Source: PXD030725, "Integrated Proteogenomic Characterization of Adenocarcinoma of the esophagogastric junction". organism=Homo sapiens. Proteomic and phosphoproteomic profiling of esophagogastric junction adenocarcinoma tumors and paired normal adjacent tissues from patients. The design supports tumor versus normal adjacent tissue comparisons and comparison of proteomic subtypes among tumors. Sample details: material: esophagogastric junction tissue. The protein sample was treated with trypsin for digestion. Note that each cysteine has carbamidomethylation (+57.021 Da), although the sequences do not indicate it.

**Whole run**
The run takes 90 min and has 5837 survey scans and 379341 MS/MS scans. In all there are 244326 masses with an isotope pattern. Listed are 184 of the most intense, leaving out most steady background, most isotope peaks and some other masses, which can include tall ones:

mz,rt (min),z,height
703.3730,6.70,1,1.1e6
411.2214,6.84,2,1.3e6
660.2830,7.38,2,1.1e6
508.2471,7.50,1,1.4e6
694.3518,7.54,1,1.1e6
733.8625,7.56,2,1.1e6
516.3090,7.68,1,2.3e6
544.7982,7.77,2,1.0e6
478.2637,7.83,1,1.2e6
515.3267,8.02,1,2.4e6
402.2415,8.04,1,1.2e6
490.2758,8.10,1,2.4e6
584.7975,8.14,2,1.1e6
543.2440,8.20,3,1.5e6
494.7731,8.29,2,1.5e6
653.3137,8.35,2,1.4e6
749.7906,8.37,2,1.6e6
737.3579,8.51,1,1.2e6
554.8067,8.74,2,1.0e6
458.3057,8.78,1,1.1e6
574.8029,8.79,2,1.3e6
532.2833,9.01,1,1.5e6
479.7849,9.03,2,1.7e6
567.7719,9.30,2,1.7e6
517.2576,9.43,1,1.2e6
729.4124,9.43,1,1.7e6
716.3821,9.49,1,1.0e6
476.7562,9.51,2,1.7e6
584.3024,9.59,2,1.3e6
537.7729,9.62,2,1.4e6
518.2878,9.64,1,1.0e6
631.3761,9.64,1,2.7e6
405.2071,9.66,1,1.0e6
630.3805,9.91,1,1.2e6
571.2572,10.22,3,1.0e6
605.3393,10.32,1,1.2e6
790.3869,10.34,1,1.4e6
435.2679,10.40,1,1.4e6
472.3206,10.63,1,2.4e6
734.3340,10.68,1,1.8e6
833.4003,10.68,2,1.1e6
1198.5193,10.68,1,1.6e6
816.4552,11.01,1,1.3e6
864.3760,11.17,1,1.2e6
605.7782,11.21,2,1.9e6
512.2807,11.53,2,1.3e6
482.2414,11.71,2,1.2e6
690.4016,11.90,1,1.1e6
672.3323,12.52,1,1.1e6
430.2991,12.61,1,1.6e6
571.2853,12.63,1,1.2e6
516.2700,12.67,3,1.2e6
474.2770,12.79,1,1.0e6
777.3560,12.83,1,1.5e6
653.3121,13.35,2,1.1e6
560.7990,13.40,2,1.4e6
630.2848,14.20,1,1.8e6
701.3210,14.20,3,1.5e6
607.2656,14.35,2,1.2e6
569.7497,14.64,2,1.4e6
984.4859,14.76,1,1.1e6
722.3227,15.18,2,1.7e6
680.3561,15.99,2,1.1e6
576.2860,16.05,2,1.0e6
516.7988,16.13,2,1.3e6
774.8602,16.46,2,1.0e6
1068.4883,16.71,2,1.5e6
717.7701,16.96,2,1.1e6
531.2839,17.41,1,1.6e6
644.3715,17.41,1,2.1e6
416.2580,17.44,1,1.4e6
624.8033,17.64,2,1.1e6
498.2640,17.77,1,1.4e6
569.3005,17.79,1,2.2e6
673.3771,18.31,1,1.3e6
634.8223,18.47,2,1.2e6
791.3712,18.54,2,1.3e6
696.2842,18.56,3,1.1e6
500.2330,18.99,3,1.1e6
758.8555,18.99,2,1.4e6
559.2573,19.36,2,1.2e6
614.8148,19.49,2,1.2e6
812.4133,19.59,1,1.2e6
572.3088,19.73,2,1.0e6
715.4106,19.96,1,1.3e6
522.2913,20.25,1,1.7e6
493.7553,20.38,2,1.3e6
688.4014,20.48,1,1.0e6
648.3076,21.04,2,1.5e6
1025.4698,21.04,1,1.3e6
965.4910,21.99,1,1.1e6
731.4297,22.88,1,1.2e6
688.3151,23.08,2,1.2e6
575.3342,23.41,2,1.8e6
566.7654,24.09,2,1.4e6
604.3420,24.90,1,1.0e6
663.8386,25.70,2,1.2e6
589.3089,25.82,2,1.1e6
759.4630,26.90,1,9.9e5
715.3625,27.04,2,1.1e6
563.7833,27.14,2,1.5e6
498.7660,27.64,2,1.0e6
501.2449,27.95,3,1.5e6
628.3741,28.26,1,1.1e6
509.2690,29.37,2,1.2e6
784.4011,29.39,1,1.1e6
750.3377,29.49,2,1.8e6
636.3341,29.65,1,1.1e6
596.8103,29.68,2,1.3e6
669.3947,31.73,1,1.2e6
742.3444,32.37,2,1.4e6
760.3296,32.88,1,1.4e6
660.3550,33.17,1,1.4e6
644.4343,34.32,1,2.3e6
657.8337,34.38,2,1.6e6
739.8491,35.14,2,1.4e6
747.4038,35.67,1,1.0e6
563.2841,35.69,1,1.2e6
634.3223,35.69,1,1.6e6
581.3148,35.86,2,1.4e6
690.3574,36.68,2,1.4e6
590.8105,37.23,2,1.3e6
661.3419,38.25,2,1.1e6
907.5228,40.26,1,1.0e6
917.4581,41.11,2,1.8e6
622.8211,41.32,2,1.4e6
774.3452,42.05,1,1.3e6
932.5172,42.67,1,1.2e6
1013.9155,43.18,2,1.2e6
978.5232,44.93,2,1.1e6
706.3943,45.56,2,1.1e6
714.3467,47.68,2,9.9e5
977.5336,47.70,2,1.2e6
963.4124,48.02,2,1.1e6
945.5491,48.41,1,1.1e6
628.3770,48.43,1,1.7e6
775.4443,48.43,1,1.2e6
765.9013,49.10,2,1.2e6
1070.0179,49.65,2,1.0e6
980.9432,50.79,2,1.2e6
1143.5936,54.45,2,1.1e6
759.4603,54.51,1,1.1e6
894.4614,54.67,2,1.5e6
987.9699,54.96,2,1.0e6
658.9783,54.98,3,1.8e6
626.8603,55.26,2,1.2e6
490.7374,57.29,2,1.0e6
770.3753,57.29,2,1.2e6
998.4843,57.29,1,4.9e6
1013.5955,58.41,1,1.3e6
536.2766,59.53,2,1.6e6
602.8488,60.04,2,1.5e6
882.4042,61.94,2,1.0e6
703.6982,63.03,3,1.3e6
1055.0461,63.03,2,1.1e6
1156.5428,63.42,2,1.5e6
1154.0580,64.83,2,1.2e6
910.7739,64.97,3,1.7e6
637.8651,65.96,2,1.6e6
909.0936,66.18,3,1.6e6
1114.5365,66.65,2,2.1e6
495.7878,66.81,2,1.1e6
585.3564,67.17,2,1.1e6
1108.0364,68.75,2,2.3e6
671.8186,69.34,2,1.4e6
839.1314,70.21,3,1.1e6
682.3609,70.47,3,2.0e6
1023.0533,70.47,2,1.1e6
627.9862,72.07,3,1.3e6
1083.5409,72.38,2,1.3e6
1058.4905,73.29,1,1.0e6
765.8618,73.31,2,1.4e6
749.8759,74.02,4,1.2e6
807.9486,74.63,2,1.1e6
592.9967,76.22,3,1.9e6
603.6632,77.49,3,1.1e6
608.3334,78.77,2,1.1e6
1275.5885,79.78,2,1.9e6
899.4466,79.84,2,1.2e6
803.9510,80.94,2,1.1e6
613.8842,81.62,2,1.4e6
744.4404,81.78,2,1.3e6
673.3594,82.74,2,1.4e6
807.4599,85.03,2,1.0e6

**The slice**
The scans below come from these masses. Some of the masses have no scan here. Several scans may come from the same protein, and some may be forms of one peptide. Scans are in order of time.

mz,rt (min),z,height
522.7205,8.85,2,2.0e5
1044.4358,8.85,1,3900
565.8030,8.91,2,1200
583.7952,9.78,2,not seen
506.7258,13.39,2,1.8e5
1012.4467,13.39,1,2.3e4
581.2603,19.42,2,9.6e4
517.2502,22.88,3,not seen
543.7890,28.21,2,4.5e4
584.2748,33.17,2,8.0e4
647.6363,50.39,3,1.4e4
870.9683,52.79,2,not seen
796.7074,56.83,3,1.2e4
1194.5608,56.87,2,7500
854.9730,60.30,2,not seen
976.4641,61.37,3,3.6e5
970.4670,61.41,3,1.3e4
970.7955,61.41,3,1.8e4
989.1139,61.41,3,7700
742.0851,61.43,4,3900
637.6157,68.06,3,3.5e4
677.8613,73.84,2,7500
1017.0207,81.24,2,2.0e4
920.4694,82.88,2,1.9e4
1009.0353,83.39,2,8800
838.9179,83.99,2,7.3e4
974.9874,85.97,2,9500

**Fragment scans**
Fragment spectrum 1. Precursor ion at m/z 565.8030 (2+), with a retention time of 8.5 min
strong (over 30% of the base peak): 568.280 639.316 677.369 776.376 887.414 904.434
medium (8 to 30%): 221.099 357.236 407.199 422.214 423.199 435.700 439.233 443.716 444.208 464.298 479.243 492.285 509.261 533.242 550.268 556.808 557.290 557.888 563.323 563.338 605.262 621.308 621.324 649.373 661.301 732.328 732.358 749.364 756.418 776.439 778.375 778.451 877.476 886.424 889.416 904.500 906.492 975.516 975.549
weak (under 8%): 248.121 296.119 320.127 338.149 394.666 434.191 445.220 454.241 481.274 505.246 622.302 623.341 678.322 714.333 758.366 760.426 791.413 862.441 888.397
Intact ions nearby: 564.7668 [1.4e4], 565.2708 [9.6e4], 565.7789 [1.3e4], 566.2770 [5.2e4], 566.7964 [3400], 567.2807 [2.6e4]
Ions assigned: 454.241 (y4+), 568.280 (y5+ +N), 639.316 (y6+ +A), 776.376 (y7+ +H), 904.434 (y8+ +Q), 509.261 (y9++ +I), 492.285 (b4+), 563.323 (b5+ +A), 677.369 (b6+ +N), 776.439 (b7+ +V), 904.500 (b8+ +Q), 975.549 (b9+ +A), 338.149 (y3-NH3+), 622.302 (y6-NH3+), 887.414 (y8-NH3+), 444.208 (y8-NH3++), 464.298 (a4+), 649.373 (a6+), 556.808 (parent-H2O++), 557.290 (parent-NH3++), 422.214 (internal HANV)
Best match: LIQHANVQAH
Reliability: near certain

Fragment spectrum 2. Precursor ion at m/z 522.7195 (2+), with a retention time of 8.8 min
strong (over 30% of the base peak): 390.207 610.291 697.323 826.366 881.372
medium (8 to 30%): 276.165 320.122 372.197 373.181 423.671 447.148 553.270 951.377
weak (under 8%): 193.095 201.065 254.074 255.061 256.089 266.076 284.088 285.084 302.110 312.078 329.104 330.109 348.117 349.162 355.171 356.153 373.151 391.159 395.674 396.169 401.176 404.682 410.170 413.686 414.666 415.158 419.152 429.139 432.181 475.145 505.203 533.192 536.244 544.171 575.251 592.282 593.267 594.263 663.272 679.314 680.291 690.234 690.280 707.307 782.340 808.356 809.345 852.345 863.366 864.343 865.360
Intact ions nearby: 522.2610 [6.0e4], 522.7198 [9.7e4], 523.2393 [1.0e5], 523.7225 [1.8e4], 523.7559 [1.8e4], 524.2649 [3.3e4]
Ions assigned: 276.165 (y2+ +TR), 390.207 (y3+ +N), 553.270 (y4+ +Y), 610.291 (y5+ +G), 697.323 (y6+ +S), 349.162 (y6++), 826.366 (y7+ +E), 413.686 (y7++), 348.117 (b2+ +W(+31.99)E), 372.197 (y3-H2O+), 373.181 (y3-NH3+), 536.244 (y4-NH3+), 592.282 (y5-H2O+), 593.267 (y5-NH3+), 679.314 (y6-H2O+), 680.291 (y6-NH3+), 808.356 (y7-H2O+), 809.345 (y7-NH3+), 404.682 (y7-H2O++), 330.109 (b2-H2O+), 320.122 (a2+)
Best match: W(+31.99)ESGYNTR
Reliability: very likely

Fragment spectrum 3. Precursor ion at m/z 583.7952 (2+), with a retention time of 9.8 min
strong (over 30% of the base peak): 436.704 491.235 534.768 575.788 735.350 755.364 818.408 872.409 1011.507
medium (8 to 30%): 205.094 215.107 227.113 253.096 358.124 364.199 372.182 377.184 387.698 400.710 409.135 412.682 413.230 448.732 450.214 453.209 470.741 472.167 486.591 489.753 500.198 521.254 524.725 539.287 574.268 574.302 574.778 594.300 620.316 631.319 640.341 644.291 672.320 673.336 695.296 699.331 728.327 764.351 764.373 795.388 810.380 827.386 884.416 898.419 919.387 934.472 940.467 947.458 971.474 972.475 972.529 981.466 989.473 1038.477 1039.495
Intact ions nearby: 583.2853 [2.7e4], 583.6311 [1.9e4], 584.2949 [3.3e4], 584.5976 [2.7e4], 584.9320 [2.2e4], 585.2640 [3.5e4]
Ions assigned: 227.113 (y2+ +AH), 539.287 (y5+ +AQL), 640.341 (y6+ +T), 755.364 (y7+ +D), 884.416 (y8+ +E), 981.466 (y9+ +P), 491.235 (y9++), 1038.477 (y10+ +G), 699.331 (b7+), 827.386 (b8+ +Q), 940.467 (b9+ +L), 470.741 (b9++), 1011.507 (b10+ +A), 574.778 (parent-H2O++)
Best match: KGPEDTAQLAH
Reliability: near certain

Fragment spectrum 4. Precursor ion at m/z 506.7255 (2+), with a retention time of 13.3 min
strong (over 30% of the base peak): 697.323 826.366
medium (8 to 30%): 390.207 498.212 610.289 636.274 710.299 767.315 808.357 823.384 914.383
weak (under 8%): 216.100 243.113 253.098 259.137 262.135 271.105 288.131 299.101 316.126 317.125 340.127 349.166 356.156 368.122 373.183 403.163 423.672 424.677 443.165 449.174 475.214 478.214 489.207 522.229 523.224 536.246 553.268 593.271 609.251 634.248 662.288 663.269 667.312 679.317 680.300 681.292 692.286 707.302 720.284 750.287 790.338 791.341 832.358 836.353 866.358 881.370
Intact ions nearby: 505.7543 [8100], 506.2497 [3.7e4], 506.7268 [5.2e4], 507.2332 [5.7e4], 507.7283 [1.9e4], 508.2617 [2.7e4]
Against scan 2, this peptide measures about 31.99 Da lighter. The peaks in common include that scan's y3+, y4+, y5+, y6+, y6++ and y7+. Moved by the same mass: that scan's b2+ to 316.126.
Ions assigned: 390.207 (y3+ +NTR), 553.268 (y4+ +Y), 610.289 (y5+ +G), 697.323 (y6+ +S), 349.166 (y6++), 826.366 (y7+ +E), 316.126 (b2+ +WE), 403.163 (b3+ +S), 259.137 (y2-NH3+), 373.183 (y3-NH3+), 536.246 (y4-NH3+), 593.271 (y5-NH3+), 679.317 (y6-H2O+), 680.300 (y6-NH3+), 808.357 (y7-H2O+), 288.131 (a2+), 498.212 (parent-NH3++)
Best match: WESGYNTR
Reliability: near certain
Apparently also in the isolation window: VFMNCQSK (2+), giving 522.229 (y4+), 636.274 (y5+), 767.315 (y6+), 914.383 (y7+)

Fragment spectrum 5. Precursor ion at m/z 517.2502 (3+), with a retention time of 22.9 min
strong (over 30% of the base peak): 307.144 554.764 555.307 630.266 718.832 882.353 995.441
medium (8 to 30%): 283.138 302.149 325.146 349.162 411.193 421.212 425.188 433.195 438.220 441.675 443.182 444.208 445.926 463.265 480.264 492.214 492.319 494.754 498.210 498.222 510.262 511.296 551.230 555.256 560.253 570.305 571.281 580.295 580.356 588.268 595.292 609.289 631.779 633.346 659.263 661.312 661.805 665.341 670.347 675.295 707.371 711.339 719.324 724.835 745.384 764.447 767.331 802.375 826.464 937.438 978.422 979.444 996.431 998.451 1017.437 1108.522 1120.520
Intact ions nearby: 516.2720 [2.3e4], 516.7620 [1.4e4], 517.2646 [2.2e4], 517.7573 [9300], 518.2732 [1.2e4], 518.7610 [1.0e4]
Ions assigned: 307.144 (y2+ +CK), 444.208 (y3+ +H), 630.266 (y5+ +EG), 767.331 (y6+ +H), 882.353 (y7+ +D), 441.675 (y7++), 995.441 (y8+ +L), 498.222 (y8++), 1108.522 (y9+ +L), 554.764 (y9++), 661.312 (y11++ +NV), 718.832 (y12++ +D), 555.307 (b5+), 978.422 (y8-NH3+), 595.292 (y10-H2O++), 325.146 (b3-H2O+)
Best match: LDNVLLDHEGHCK
Reliability: near certain

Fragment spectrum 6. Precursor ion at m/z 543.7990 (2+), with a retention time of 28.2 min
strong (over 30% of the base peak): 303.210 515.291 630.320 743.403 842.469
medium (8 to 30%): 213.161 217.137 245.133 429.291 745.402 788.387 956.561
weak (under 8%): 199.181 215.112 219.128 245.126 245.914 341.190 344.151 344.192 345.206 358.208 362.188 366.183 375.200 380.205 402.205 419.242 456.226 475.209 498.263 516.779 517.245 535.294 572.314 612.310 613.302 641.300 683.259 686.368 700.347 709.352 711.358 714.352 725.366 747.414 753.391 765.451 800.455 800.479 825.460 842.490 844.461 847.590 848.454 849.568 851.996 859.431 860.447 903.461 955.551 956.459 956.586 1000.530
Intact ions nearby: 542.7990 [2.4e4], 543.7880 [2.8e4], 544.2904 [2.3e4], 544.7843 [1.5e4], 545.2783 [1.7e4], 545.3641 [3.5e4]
Ions assigned: 303.210 (y2+ +KR), 515.291 (y4+ +PD), 630.320 (y5+ +D), 743.403 (y6+ +I), 842.469 (y7+ +V), 955.551 (y8+ +L), 245.133 (b2+ +ML), 572.314 (b5+ +VID), 498.263 (y4-NH3+), 612.310 (y5-H2O+), 613.302 (y5-NH3+), 217.137 (a2+), 535.294 (parent-NH3++), 213.161 (internal LV)
Best match: MLVIDPDKR
Reliability: near certain

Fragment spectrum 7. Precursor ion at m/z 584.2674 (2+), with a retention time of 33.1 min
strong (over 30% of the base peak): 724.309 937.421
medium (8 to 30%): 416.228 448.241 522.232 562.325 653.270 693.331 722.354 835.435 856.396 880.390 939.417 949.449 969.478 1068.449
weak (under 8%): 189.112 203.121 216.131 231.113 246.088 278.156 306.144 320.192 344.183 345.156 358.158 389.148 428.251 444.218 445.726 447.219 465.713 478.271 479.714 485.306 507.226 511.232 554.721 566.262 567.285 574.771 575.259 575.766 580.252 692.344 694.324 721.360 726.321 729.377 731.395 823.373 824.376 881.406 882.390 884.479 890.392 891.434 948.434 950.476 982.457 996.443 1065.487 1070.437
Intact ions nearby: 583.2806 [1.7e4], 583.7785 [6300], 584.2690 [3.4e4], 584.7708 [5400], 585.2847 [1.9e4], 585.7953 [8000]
Ions assigned: 522.232 (y4+), 653.270 (y5+ +M), 724.309 (y6+ +A), 823.373 (y7+ +V), 880.390 (y8+ +G), 937.421 (y9+ +G), 1068.449 (y10+ +M), 231.113 (b2+ +VM), 345.156 (b4+ +GG), 444.218 (b5+ +V), 203.121 (a2+), 416.228 (a5+), 575.259 (parent-H2O++), 575.766 (parent-NH3++), 246.088 (internal MGG)
Best match: VMGGVAMSEMR
Reliability: near certain

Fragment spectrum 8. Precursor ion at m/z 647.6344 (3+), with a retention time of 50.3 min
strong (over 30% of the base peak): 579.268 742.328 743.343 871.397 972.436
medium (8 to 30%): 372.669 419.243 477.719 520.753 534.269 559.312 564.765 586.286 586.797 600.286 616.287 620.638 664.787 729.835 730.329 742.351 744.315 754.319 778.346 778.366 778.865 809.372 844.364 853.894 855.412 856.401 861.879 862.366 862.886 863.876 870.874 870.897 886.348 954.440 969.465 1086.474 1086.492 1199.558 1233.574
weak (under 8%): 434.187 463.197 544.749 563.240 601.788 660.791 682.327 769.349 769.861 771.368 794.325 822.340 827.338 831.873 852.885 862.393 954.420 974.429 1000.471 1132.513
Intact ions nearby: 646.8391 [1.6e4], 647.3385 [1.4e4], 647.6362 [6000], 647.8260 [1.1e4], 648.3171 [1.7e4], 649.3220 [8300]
Ions assigned: 419.243 (y3+ +PFR), 579.268 (y4+ +C), 742.328 (y5+ +Y), 855.412 (y6+ +L), 969.465 (y7+ +N), 1132.513 (y8+ +Y), 1233.574 (y9+ +T), 870.897 (y14++), 809.372 (b8+), 972.436 (b9+ +Y), 1086.492 (b10+ +N), 1199.558 (b11+ +L), 600.286 (b11++), 769.349 (y12-NH3++), 861.879 (y14-H2O++), 862.393 (y14-NH3++), 954.440 (b9-H2O+), 477.719 (b9-H2O++), 871.397 (y14++ iso1)
Best match: SLDAPHSTYNLYCPFR
Reliability: near certain

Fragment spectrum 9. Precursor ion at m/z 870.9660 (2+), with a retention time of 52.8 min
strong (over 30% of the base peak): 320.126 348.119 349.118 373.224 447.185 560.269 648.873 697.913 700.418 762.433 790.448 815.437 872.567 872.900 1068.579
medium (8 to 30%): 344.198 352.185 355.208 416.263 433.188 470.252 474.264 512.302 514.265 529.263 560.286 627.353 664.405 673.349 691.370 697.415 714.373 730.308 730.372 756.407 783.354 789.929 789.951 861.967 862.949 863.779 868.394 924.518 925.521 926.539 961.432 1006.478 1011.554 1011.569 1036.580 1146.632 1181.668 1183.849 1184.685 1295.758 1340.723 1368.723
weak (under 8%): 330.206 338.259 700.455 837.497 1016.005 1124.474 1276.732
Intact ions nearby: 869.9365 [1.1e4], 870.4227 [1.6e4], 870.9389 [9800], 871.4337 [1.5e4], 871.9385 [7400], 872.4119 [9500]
Ions assigned: 373.224 (y3+ +PTR), 474.264 (y4+ +T), 837.497 (y7+ +HIL), 924.518 (y8+ +S), 1011.554 (y9+ +S), 1068.579 (y10+ +G), 1181.668 (y11+ +I), 697.415 (y13++ +VL), 348.119 (b2+ +W(+31.99)E), 447.185 (b3+ +V), 560.269 (b4+ +L), 673.349 (b5+ +I), 730.372 (b6+ +G), 1368.723 (b12+), 355.208 (y3-H2O+), 1276.732 (y12-H2O+), 320.126 (a2+), 1340.723 (a12+), 861.967 (parent-H2O++)
Best match: W(+31.99)EVLIGSSHILTPTR
Reliability: very likely

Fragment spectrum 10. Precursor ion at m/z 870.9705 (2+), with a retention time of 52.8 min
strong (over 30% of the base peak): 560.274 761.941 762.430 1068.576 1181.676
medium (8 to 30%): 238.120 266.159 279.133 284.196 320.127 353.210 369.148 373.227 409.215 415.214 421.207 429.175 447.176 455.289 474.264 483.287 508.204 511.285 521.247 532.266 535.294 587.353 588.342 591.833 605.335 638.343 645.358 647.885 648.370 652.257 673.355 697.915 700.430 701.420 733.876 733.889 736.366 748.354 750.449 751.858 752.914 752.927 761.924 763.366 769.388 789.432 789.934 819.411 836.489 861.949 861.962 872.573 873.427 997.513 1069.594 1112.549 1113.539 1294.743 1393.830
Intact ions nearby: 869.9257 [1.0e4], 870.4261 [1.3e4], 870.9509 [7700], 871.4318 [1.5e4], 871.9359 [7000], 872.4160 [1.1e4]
Same precursor as scan 9 and at about the same time. Shared peaks include scan 9's b4+, b5+, y3+, y4+, y10+ and y11+.
Ions assigned: 373.227 (y3+ +PTR), 474.264 (y4+ +T), 587.353 (y5+ +L), 700.430 (y6+ +I), 1068.576 (y10+), 1181.676 (y11+ +I), 1294.743 (y12+ +L), 647.885 (y12++), 1393.830 (y13+ +V), 761.941 (y14++ +E), 560.274 (b4+), 673.355 (b5+ +I), 521.247 (b9++), 752.927 (y14-H2O++), 429.175 (b3-H2O+), 320.127 (a2+), 861.962 (parent-H2O++), 284.196 (internal LIG), 455.289 (internal EVLI)
Best match: W(+31.99)EVLIGSSHILTPTR
Reliability: very likely

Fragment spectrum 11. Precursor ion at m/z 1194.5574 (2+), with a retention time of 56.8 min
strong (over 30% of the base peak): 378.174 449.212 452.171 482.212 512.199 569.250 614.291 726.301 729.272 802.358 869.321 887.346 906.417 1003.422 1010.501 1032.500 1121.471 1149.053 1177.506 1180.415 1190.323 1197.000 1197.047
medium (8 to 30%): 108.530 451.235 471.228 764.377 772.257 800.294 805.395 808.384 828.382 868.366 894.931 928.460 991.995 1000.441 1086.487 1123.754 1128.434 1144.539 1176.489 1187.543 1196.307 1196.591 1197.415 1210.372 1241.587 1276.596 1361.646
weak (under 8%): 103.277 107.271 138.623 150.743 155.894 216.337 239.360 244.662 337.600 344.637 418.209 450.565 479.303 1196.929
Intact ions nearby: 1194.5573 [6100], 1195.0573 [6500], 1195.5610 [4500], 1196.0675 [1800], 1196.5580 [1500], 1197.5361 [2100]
Ions assigned: 378.174 (y3+ +CAK), 449.212 (y4+ +A), 805.395 (y8+), 1032.500 (y10+ +NI), 1010.501 (y19++), 482.212 (b4+), 569.250 (b5+ +S), 729.272 (b6+ +C), 887.346 (b8+ +SA), 1000.441 (b9+ +L), 1241.587 (b11+ +LQ)
Best match: ACHLSCSALLQDNIADAVACAK
Reliability: near certain

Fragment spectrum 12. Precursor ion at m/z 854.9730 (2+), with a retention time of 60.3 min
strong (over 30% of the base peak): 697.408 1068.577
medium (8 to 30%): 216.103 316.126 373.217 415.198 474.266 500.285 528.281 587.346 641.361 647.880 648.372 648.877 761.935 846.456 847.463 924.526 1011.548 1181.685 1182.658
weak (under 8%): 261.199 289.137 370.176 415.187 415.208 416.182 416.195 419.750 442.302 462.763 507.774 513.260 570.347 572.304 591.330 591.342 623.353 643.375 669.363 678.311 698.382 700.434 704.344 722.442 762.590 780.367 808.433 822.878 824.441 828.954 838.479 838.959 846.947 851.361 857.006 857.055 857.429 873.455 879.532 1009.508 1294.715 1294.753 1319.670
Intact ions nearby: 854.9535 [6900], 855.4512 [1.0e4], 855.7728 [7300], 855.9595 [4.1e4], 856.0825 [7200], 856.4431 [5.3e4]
Against scan 9, this peptide measures about 31.99 Da lighter. Shared peaks include that scan's y3+, y4+, y8+, y9+, y10+, y11+ and y13++. Moved by the same mass: that scan's b2+ to 316.126, b3+ to 415.198, b4+ to 528.281, b5+ to 641.361, b6+ to 698.382.
Ions assigned: 373.217 (y3+ +PTR), 474.266 (y4+ +T), 587.346 (y5+ +L), 700.434 (y6+ +I), 924.526 (y8+ +SH), 462.763 (y8++), 1011.548 (y9+ +S), 1068.577 (y10+ +G), 1181.685 (y11+ +I), 591.330 (y11++), 1294.753 (y12+ +L), 647.880 (y12++), 697.408 (y13++ +V), 761.935 (y14++ +E), 316.126 (b2+ +WE), 415.198 (b3+ +V), 528.281 (b4+ +L), 641.361 (b5+ +I), 698.382 (b6+ +G), 1009.508 (b9+ +SSH), 623.353 (b5-H2O+), 500.285 (a4+), 846.456 (parent-NH3++)
Best match: WEVLIGSSHILTPTR
Reliability: near certain

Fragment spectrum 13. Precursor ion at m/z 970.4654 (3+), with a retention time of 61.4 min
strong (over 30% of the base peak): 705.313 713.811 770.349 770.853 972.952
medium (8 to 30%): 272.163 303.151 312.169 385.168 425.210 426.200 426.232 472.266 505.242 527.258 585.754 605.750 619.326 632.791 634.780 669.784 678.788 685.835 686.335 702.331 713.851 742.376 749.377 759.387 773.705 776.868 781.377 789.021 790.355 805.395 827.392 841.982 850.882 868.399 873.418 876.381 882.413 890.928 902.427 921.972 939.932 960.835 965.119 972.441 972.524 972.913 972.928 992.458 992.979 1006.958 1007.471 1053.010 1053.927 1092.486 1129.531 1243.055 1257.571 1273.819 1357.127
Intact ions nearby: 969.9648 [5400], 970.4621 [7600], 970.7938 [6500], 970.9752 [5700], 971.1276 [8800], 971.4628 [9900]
Ions assigned: none made
Best match: not identified

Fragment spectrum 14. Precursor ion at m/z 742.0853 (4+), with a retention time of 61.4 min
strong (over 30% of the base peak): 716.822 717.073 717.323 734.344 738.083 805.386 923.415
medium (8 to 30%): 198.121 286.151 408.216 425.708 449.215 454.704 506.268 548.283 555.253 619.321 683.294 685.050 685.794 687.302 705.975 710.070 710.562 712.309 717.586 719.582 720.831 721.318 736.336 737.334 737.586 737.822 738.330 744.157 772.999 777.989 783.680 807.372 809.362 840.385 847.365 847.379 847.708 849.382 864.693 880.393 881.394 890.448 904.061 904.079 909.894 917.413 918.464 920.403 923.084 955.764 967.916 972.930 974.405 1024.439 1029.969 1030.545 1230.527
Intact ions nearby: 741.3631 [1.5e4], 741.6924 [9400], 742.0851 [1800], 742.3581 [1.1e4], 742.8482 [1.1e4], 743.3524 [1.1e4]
Ions assigned: 449.215 (y4+), 548.283 (y5+ +V), 619.321 (y6+ +A), 734.344 (y7+ +D), 805.386 (y8+ +A), 918.464 (y9+ +I), 849.382 (y16++), 972.930 (y18++ +SC), 809.362 (y22+++), 847.365 (y23+++ +N), 880.393 (y24+++ +V), 904.079 (y25+++ +A), 923.084 (y26+++ +G), 716.822 (y27++++ +P), 454.704 (b9++), 1024.439 (b19++), 717.323 (y7-NH3+), 840.385 (y16-H2O++), 920.403 (y17-H2O++), 737.586 (parent-H2O++++), 737.822 (parent-NH3++++), 717.073 (y27++++ iso1)
Best match: TPGAVNACHLSCSALLQDNIADAVACAK plus a calcium ion in place of two protons (+37.947 Da), site not determined
Reliability: very likely

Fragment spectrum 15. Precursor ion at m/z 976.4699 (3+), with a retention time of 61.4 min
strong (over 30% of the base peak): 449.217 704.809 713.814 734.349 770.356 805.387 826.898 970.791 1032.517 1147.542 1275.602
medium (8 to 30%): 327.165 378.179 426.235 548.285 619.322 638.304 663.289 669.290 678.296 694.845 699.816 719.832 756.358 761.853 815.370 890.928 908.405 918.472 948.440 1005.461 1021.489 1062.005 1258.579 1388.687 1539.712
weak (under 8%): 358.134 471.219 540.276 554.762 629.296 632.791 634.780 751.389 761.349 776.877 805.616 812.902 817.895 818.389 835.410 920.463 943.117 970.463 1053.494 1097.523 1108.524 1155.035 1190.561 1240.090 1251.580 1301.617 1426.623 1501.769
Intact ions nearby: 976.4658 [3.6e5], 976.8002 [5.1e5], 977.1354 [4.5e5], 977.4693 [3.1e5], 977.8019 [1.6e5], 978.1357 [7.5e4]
Against scan 14, the neutral mass is about 37.92 Da lighter. The peaks in common include scan 14's y4+, y5+, y6+, y7+, y8+ and y9+. Moved by the same mass, divided by the ion's charge: that scan's b19++ to 1005.461.
Ions assigned: 378.179 (y3+ +CAK), 449.217 (y4+ +A), 548.285 (y5+ +V), 619.322 (y6+ +A), 734.349 (y7+ +D), 805.387 (y8+ +A), 918.472 (y9+ +I), 1032.517 (y10+ +N), 1147.542 (y11+ +D), 1275.602 (y12+ +Q), 638.304 (y12++), 1388.687 (y13+ +L), 694.845 (y13++), 1501.769 (y14+ +L), 751.389 (y14++), 1251.580 (y23++), 327.165 (b4+), 426.235 (b5+ +V), 540.276 (b6+ +N), 908.405 (b9+ +ACH), 1021.489 (b10+ +L), 1108.524 (b11+ +S), 554.762 (b11++), 634.780 (b12++ +C), 678.296 (b13++ +S), 1426.623 (b14+ +A), 713.814 (b14++), 1539.712 (b15+ +L), 770.356 (b15++), 826.898 (b16++ +L), 890.928 (b17++ +Q), 948.440 (b18++ +D), 1005.461 (b19++ +N), 1062.005 (b20++ +I), 1097.523 (b21++ +A), 1155.035 (b22++ +D), 1190.561 (b23++ +A), 1240.090 (b24++ +V), 1258.579 (y12-NH3+), 629.296 (y12-H2O++), 669.290 (b13-H2O++), 704.809 (b14-H2O++), 761.349 (b15-H2O++), 817.895 (b16-H2O++), 818.389 (b16-NH3++), 1053.494 (b20-NH3++), 970.463 (parent-H2O+++), 970.791 (parent-NH3+++), 358.134 (internal QDN), 471.219 (internal LQDN), 761.853 (b15-H2O++ iso1)
Best match: TPGAVNACHLSCSALLQDNIADAVACAK
Reliability: near certain

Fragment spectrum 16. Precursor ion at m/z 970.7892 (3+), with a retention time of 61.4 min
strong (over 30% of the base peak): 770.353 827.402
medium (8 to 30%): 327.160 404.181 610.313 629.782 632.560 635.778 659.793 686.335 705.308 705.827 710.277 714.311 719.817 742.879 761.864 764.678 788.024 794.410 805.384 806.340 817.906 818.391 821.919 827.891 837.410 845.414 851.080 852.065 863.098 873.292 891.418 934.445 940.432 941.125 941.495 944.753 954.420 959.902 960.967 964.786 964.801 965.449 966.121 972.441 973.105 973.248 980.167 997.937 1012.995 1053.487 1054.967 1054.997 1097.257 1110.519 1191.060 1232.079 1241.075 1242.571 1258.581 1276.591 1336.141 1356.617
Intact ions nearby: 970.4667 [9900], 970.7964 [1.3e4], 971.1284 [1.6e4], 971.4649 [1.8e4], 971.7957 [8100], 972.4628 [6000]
Ions assigned: none made
Best match: no confident match

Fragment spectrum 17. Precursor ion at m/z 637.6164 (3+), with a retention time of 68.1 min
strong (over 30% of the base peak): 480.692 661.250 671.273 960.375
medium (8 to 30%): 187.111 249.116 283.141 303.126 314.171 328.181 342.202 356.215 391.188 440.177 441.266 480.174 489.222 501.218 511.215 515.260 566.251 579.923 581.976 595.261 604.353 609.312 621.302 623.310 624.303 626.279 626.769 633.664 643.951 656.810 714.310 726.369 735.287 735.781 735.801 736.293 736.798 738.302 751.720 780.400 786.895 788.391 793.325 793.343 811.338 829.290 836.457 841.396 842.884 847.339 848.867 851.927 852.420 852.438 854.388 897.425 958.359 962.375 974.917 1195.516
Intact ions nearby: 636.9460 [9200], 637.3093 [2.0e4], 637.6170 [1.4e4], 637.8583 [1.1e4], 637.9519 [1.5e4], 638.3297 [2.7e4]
Ions assigned: 623.310 (y5+), 848.867 (y14++), 566.251 (y14+++), 314.171 (b3+ +DVV), 187.111 (a2+)
Best match: DVVIQDDDVECTM(+15.99)VEK
Reliability: toss-up

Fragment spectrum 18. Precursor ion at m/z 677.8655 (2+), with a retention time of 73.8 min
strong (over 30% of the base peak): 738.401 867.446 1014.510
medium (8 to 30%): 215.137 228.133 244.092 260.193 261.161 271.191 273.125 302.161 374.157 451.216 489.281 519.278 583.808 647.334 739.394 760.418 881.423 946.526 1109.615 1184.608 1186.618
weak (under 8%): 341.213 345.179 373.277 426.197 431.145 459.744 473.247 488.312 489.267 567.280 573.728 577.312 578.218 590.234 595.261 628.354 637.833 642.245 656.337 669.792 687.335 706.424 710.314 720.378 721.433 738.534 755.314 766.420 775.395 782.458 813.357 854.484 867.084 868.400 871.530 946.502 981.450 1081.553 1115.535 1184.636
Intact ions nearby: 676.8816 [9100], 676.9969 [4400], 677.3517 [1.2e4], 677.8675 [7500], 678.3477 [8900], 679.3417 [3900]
Ions assigned: 260.193 (y2+ +LK), 373.277 (y3+ +L), 488.312 (y4+ +D), 738.401 (y6+ +SY), 867.446 (y7+ +E), 1014.510 (y8+ +F), 1184.608 (y10+ +GL), 228.133 (b3+ +AVG), 341.213 (b4+ +L), 583.808 (y10-H2O++)
Best match: AVGLFESYDLLK
Reliability: near certain

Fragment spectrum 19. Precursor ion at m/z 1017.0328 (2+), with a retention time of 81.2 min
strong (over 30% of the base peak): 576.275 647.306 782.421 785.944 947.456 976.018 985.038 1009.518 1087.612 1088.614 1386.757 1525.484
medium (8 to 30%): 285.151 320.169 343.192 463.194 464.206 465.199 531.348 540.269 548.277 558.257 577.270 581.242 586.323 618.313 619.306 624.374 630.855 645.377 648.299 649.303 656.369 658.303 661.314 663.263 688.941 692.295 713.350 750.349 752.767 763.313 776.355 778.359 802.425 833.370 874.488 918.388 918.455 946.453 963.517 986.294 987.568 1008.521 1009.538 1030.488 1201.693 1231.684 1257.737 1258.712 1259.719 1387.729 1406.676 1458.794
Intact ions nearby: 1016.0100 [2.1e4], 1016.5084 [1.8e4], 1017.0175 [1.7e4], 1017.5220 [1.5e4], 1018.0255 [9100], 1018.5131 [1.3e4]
Ions assigned: 645.377 (y5+), 1087.612 (y9+), 1257.737 (y11+ +GI), 1386.757 (y12+ +E), 785.944 (y14++ +LA), 463.194 (b4+), 576.275 (b5+ +L), 647.306 (b6+ +A), 776.355 (b7+ +E), 833.370 (b8+ +G), 946.453 (b9+ +I), 558.257 (b5-H2O+), 548.277 (a5+), 918.455 (a9+), 985.038 (parent-CH4SO++), 1008.521 (parent-NH3++), 1088.614 (y9+ iso1)
Best match: M(+15.99)SDILAEGITIVEDINKR
Reliability: very likely

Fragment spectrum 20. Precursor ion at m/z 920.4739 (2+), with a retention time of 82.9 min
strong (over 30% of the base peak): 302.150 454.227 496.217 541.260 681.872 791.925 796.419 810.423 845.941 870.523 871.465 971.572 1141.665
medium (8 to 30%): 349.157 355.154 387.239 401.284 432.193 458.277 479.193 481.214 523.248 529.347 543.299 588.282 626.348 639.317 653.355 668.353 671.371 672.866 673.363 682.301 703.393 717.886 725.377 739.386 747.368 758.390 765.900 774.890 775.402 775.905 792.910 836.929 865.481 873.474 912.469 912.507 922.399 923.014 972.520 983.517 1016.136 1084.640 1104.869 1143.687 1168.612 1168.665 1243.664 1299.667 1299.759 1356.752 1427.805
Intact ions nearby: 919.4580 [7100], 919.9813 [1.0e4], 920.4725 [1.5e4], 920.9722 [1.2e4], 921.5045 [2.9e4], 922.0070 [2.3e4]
Ions assigned: 349.157 (y3+ +QAM), 496.217 (y4+ +F), 1299.667 (y11+), 791.925 (y14++ +PVS), 454.227 (b5+), 541.260 (b6+ +S), 1243.664 (b12+), 672.866 (b13++ +T), 810.423 (b15++ +FQ), 845.941 (b16++ +A), 479.193 (y4-NH3+), 523.248 (b6-H2O+), 983.517 (b10-H2O+), 836.929 (b16-H2O++)
Best match: AADPVSPLLHELTFQAM
Reliability: near certain

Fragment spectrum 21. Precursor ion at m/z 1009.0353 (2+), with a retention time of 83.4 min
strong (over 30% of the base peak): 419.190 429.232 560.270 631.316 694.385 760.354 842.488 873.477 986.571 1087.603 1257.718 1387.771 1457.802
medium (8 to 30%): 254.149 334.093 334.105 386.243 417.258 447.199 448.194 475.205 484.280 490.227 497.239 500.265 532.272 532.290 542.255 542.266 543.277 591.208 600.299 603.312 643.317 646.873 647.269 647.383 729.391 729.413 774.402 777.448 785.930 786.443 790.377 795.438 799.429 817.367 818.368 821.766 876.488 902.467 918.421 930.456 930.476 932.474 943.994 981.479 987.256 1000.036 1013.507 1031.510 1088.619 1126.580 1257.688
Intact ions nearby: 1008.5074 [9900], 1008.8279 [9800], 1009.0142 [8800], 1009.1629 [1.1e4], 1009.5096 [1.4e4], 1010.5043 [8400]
Relative to scan 19, the neutral mass is about 15.99 Da lighter. Shared peaks include that scan's y9+, y11+ and y14++. Moved by the same mass: scan 19's b4+ to 447.199, b5+ to 560.270, b6+ to 631.316, b7+ to 760.354, b8+ to 817.367.
Ions assigned: 417.258 (y3+ +NKR), 774.402 (y6+ +EDI), 873.477 (y7+ +V), 986.571 (y8+ +I), 1087.603 (y9+ +T), 1257.718 (y11+ +GI), 1457.802 (y13+ +AE), 729.391 (y13++), 785.930 (y14++ +L), 842.488 (y15++ +I), 334.105 (b3+ +MSD), 447.199 (b4+ +I), 560.270 (b5+ +L), 631.316 (b6+ +A), 760.354 (b7+ +E), 817.367 (b8+ +G), 930.456 (b9+ +I), 1031.510 (b10+ +T), 542.266 (b5-H2O+), 1013.507 (b10-H2O+), 1126.580 (b11-H2O+), 603.312 (a6+), 902.467 (a9+), 1000.036 (parent-H2O++), 429.232 (internal SDIL)
Best match: MSDILAEGITIVEDINKR
Reliability: near certain

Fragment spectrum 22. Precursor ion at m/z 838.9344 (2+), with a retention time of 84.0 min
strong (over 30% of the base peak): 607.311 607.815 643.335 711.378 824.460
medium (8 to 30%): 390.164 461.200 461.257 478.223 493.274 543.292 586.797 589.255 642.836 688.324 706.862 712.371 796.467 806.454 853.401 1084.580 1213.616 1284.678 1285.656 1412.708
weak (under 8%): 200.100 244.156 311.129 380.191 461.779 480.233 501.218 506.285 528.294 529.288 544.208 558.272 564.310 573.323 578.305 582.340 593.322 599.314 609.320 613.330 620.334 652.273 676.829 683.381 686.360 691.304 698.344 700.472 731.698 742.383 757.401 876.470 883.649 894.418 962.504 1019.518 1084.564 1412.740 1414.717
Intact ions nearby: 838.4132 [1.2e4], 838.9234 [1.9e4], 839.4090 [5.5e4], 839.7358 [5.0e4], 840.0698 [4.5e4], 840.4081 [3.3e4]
Ions assigned: 853.401 (y7+), 380.191 (b3+ +EIH), 493.274 (b4+ +L), 564.310 (b5+ +A), 711.378 (b6+ +F), 824.460 (b7+ +L), 461.257 (b8++ +P), 1084.580 (b9+ +Y), 1213.616 (b10+ +E), 607.311 (b10++), 642.836 (b11++ +A), 1412.708 (b12+ +Q), 706.862 (b12++), 806.454 (b7-H2O+), 698.344 (b12-NH3++), 683.381 (a6+), 796.467 (a7+), 200.100 (internal AQ), 390.164 (internal PYE), 461.200 (internal PYEA), 589.255 (internal PYEAQ), 688.324 (internal PYEAQV), 607.815 (b10++ iso1)
Best match: EIHLAFLPYEAQVF
Reliability: near certain

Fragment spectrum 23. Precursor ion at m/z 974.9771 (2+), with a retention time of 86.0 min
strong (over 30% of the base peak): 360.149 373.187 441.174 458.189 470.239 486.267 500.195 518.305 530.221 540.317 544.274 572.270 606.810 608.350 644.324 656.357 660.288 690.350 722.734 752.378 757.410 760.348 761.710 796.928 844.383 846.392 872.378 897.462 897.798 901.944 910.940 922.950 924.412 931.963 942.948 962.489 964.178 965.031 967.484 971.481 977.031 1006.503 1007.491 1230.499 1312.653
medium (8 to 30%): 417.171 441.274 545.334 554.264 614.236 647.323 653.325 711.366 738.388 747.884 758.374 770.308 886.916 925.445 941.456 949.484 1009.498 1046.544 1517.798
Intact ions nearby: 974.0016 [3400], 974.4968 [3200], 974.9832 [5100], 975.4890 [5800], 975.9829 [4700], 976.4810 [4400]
Ions assigned: 545.334 (y5+), 949.484 (y8+ +CIM), 1006.503 (y9+ +G), 458.189 (b4+), 844.383 (b7+ +IWS), 901.944 (y16-NH3++), 925.445 (b8-H2O+)
Best match: ENVDIWSVGCIMGELVK
Reliability: very likely

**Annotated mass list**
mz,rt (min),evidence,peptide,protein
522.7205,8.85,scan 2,W(+31.99)ESGYNTR,LYZ
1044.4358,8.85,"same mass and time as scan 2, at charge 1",W(+31.99)ESGYNTR,LYZ
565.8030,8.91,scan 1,LIQHANVQAH,STXBP2
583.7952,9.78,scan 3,KGPEDTAQLAH,STXBP2
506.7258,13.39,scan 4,WESGYNTR,LYZ
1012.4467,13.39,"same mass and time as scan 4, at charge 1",WESGYNTR,LYZ
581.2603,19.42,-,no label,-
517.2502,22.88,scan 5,LDNVLLDHEGHCK,PRKCH
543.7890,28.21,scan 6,MLVIDPDKR,MAPK9
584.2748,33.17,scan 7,VMGGVAMSEMR,STXBP2
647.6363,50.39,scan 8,SLDAPHSTYNLYCPFR,STXBP2
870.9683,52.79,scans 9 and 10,W(+31.99)EVLIGSSHILTPTR,STXBP2
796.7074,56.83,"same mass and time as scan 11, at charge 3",ACHLSCSALLQDNIADAVACAK,LYZ
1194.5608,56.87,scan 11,ACHLSCSALLQDNIADAVACAK,LYZ
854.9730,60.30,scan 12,WEVLIGSSHILTPTR,STXBP2
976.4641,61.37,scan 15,TPGAVNACHLSCSALLQDNIADAVACAK,LYZ
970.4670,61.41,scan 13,no label,-
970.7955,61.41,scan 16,no label,-
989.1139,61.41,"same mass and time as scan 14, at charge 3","TPGAVNACHLSCSALLQDNIADAVACAK and a calcium ion in place of two protons (+37.947 Da), position not fixed by the fragments",LYZ
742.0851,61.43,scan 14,"TPGAVNACHLSCSALLQDNIADAVACAK plus a calcium ion in place of two protons (+37.947 Da), site not determined",LYZ
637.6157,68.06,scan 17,DVVIQDDDVECTM(+15.99)VEK (uncertain),"PRKCB (or a close relative), if the peptide is right"
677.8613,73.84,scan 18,AVGLFESYDLLK,SLC30A5
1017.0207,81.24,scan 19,M(+15.99)SDILAEGITIVEDINKR,STXBP2
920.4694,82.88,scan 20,AADPVSPLLHELTFQAM,STXBP2
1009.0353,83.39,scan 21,MSDILAEGITIVEDINKR,STXBP2
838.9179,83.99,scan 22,EIHLAFLPYEAQVF,STXBP2
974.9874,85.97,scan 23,ENVDIWSVGCIMGELVK,MAPK9

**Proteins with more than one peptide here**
- Scans 1, 3, 7, 8, 9, 10, 12, 19, 20, 21 and 22: 8 peptides of Syntaxin-binding protein 2 (STXBP2, Q15833). These scans cover residues 47-64, 132-161, 193-203, 236-252, 425-434, 538-548 and 561-575 of its 593 residues.
- Scans 2, 4, 11, 14 and 15: 3 peptides of Lysozyme C (LYZ, P61626). These scans cover residues 52-59 and 88-115 of its 148 residues.
- Scans 6 and 23: 2 peptides of Mitogen-activated protein kinase 9 (MAPK9, P45984). These scans cover residues 204-220 and 301-309 of its 424 residues.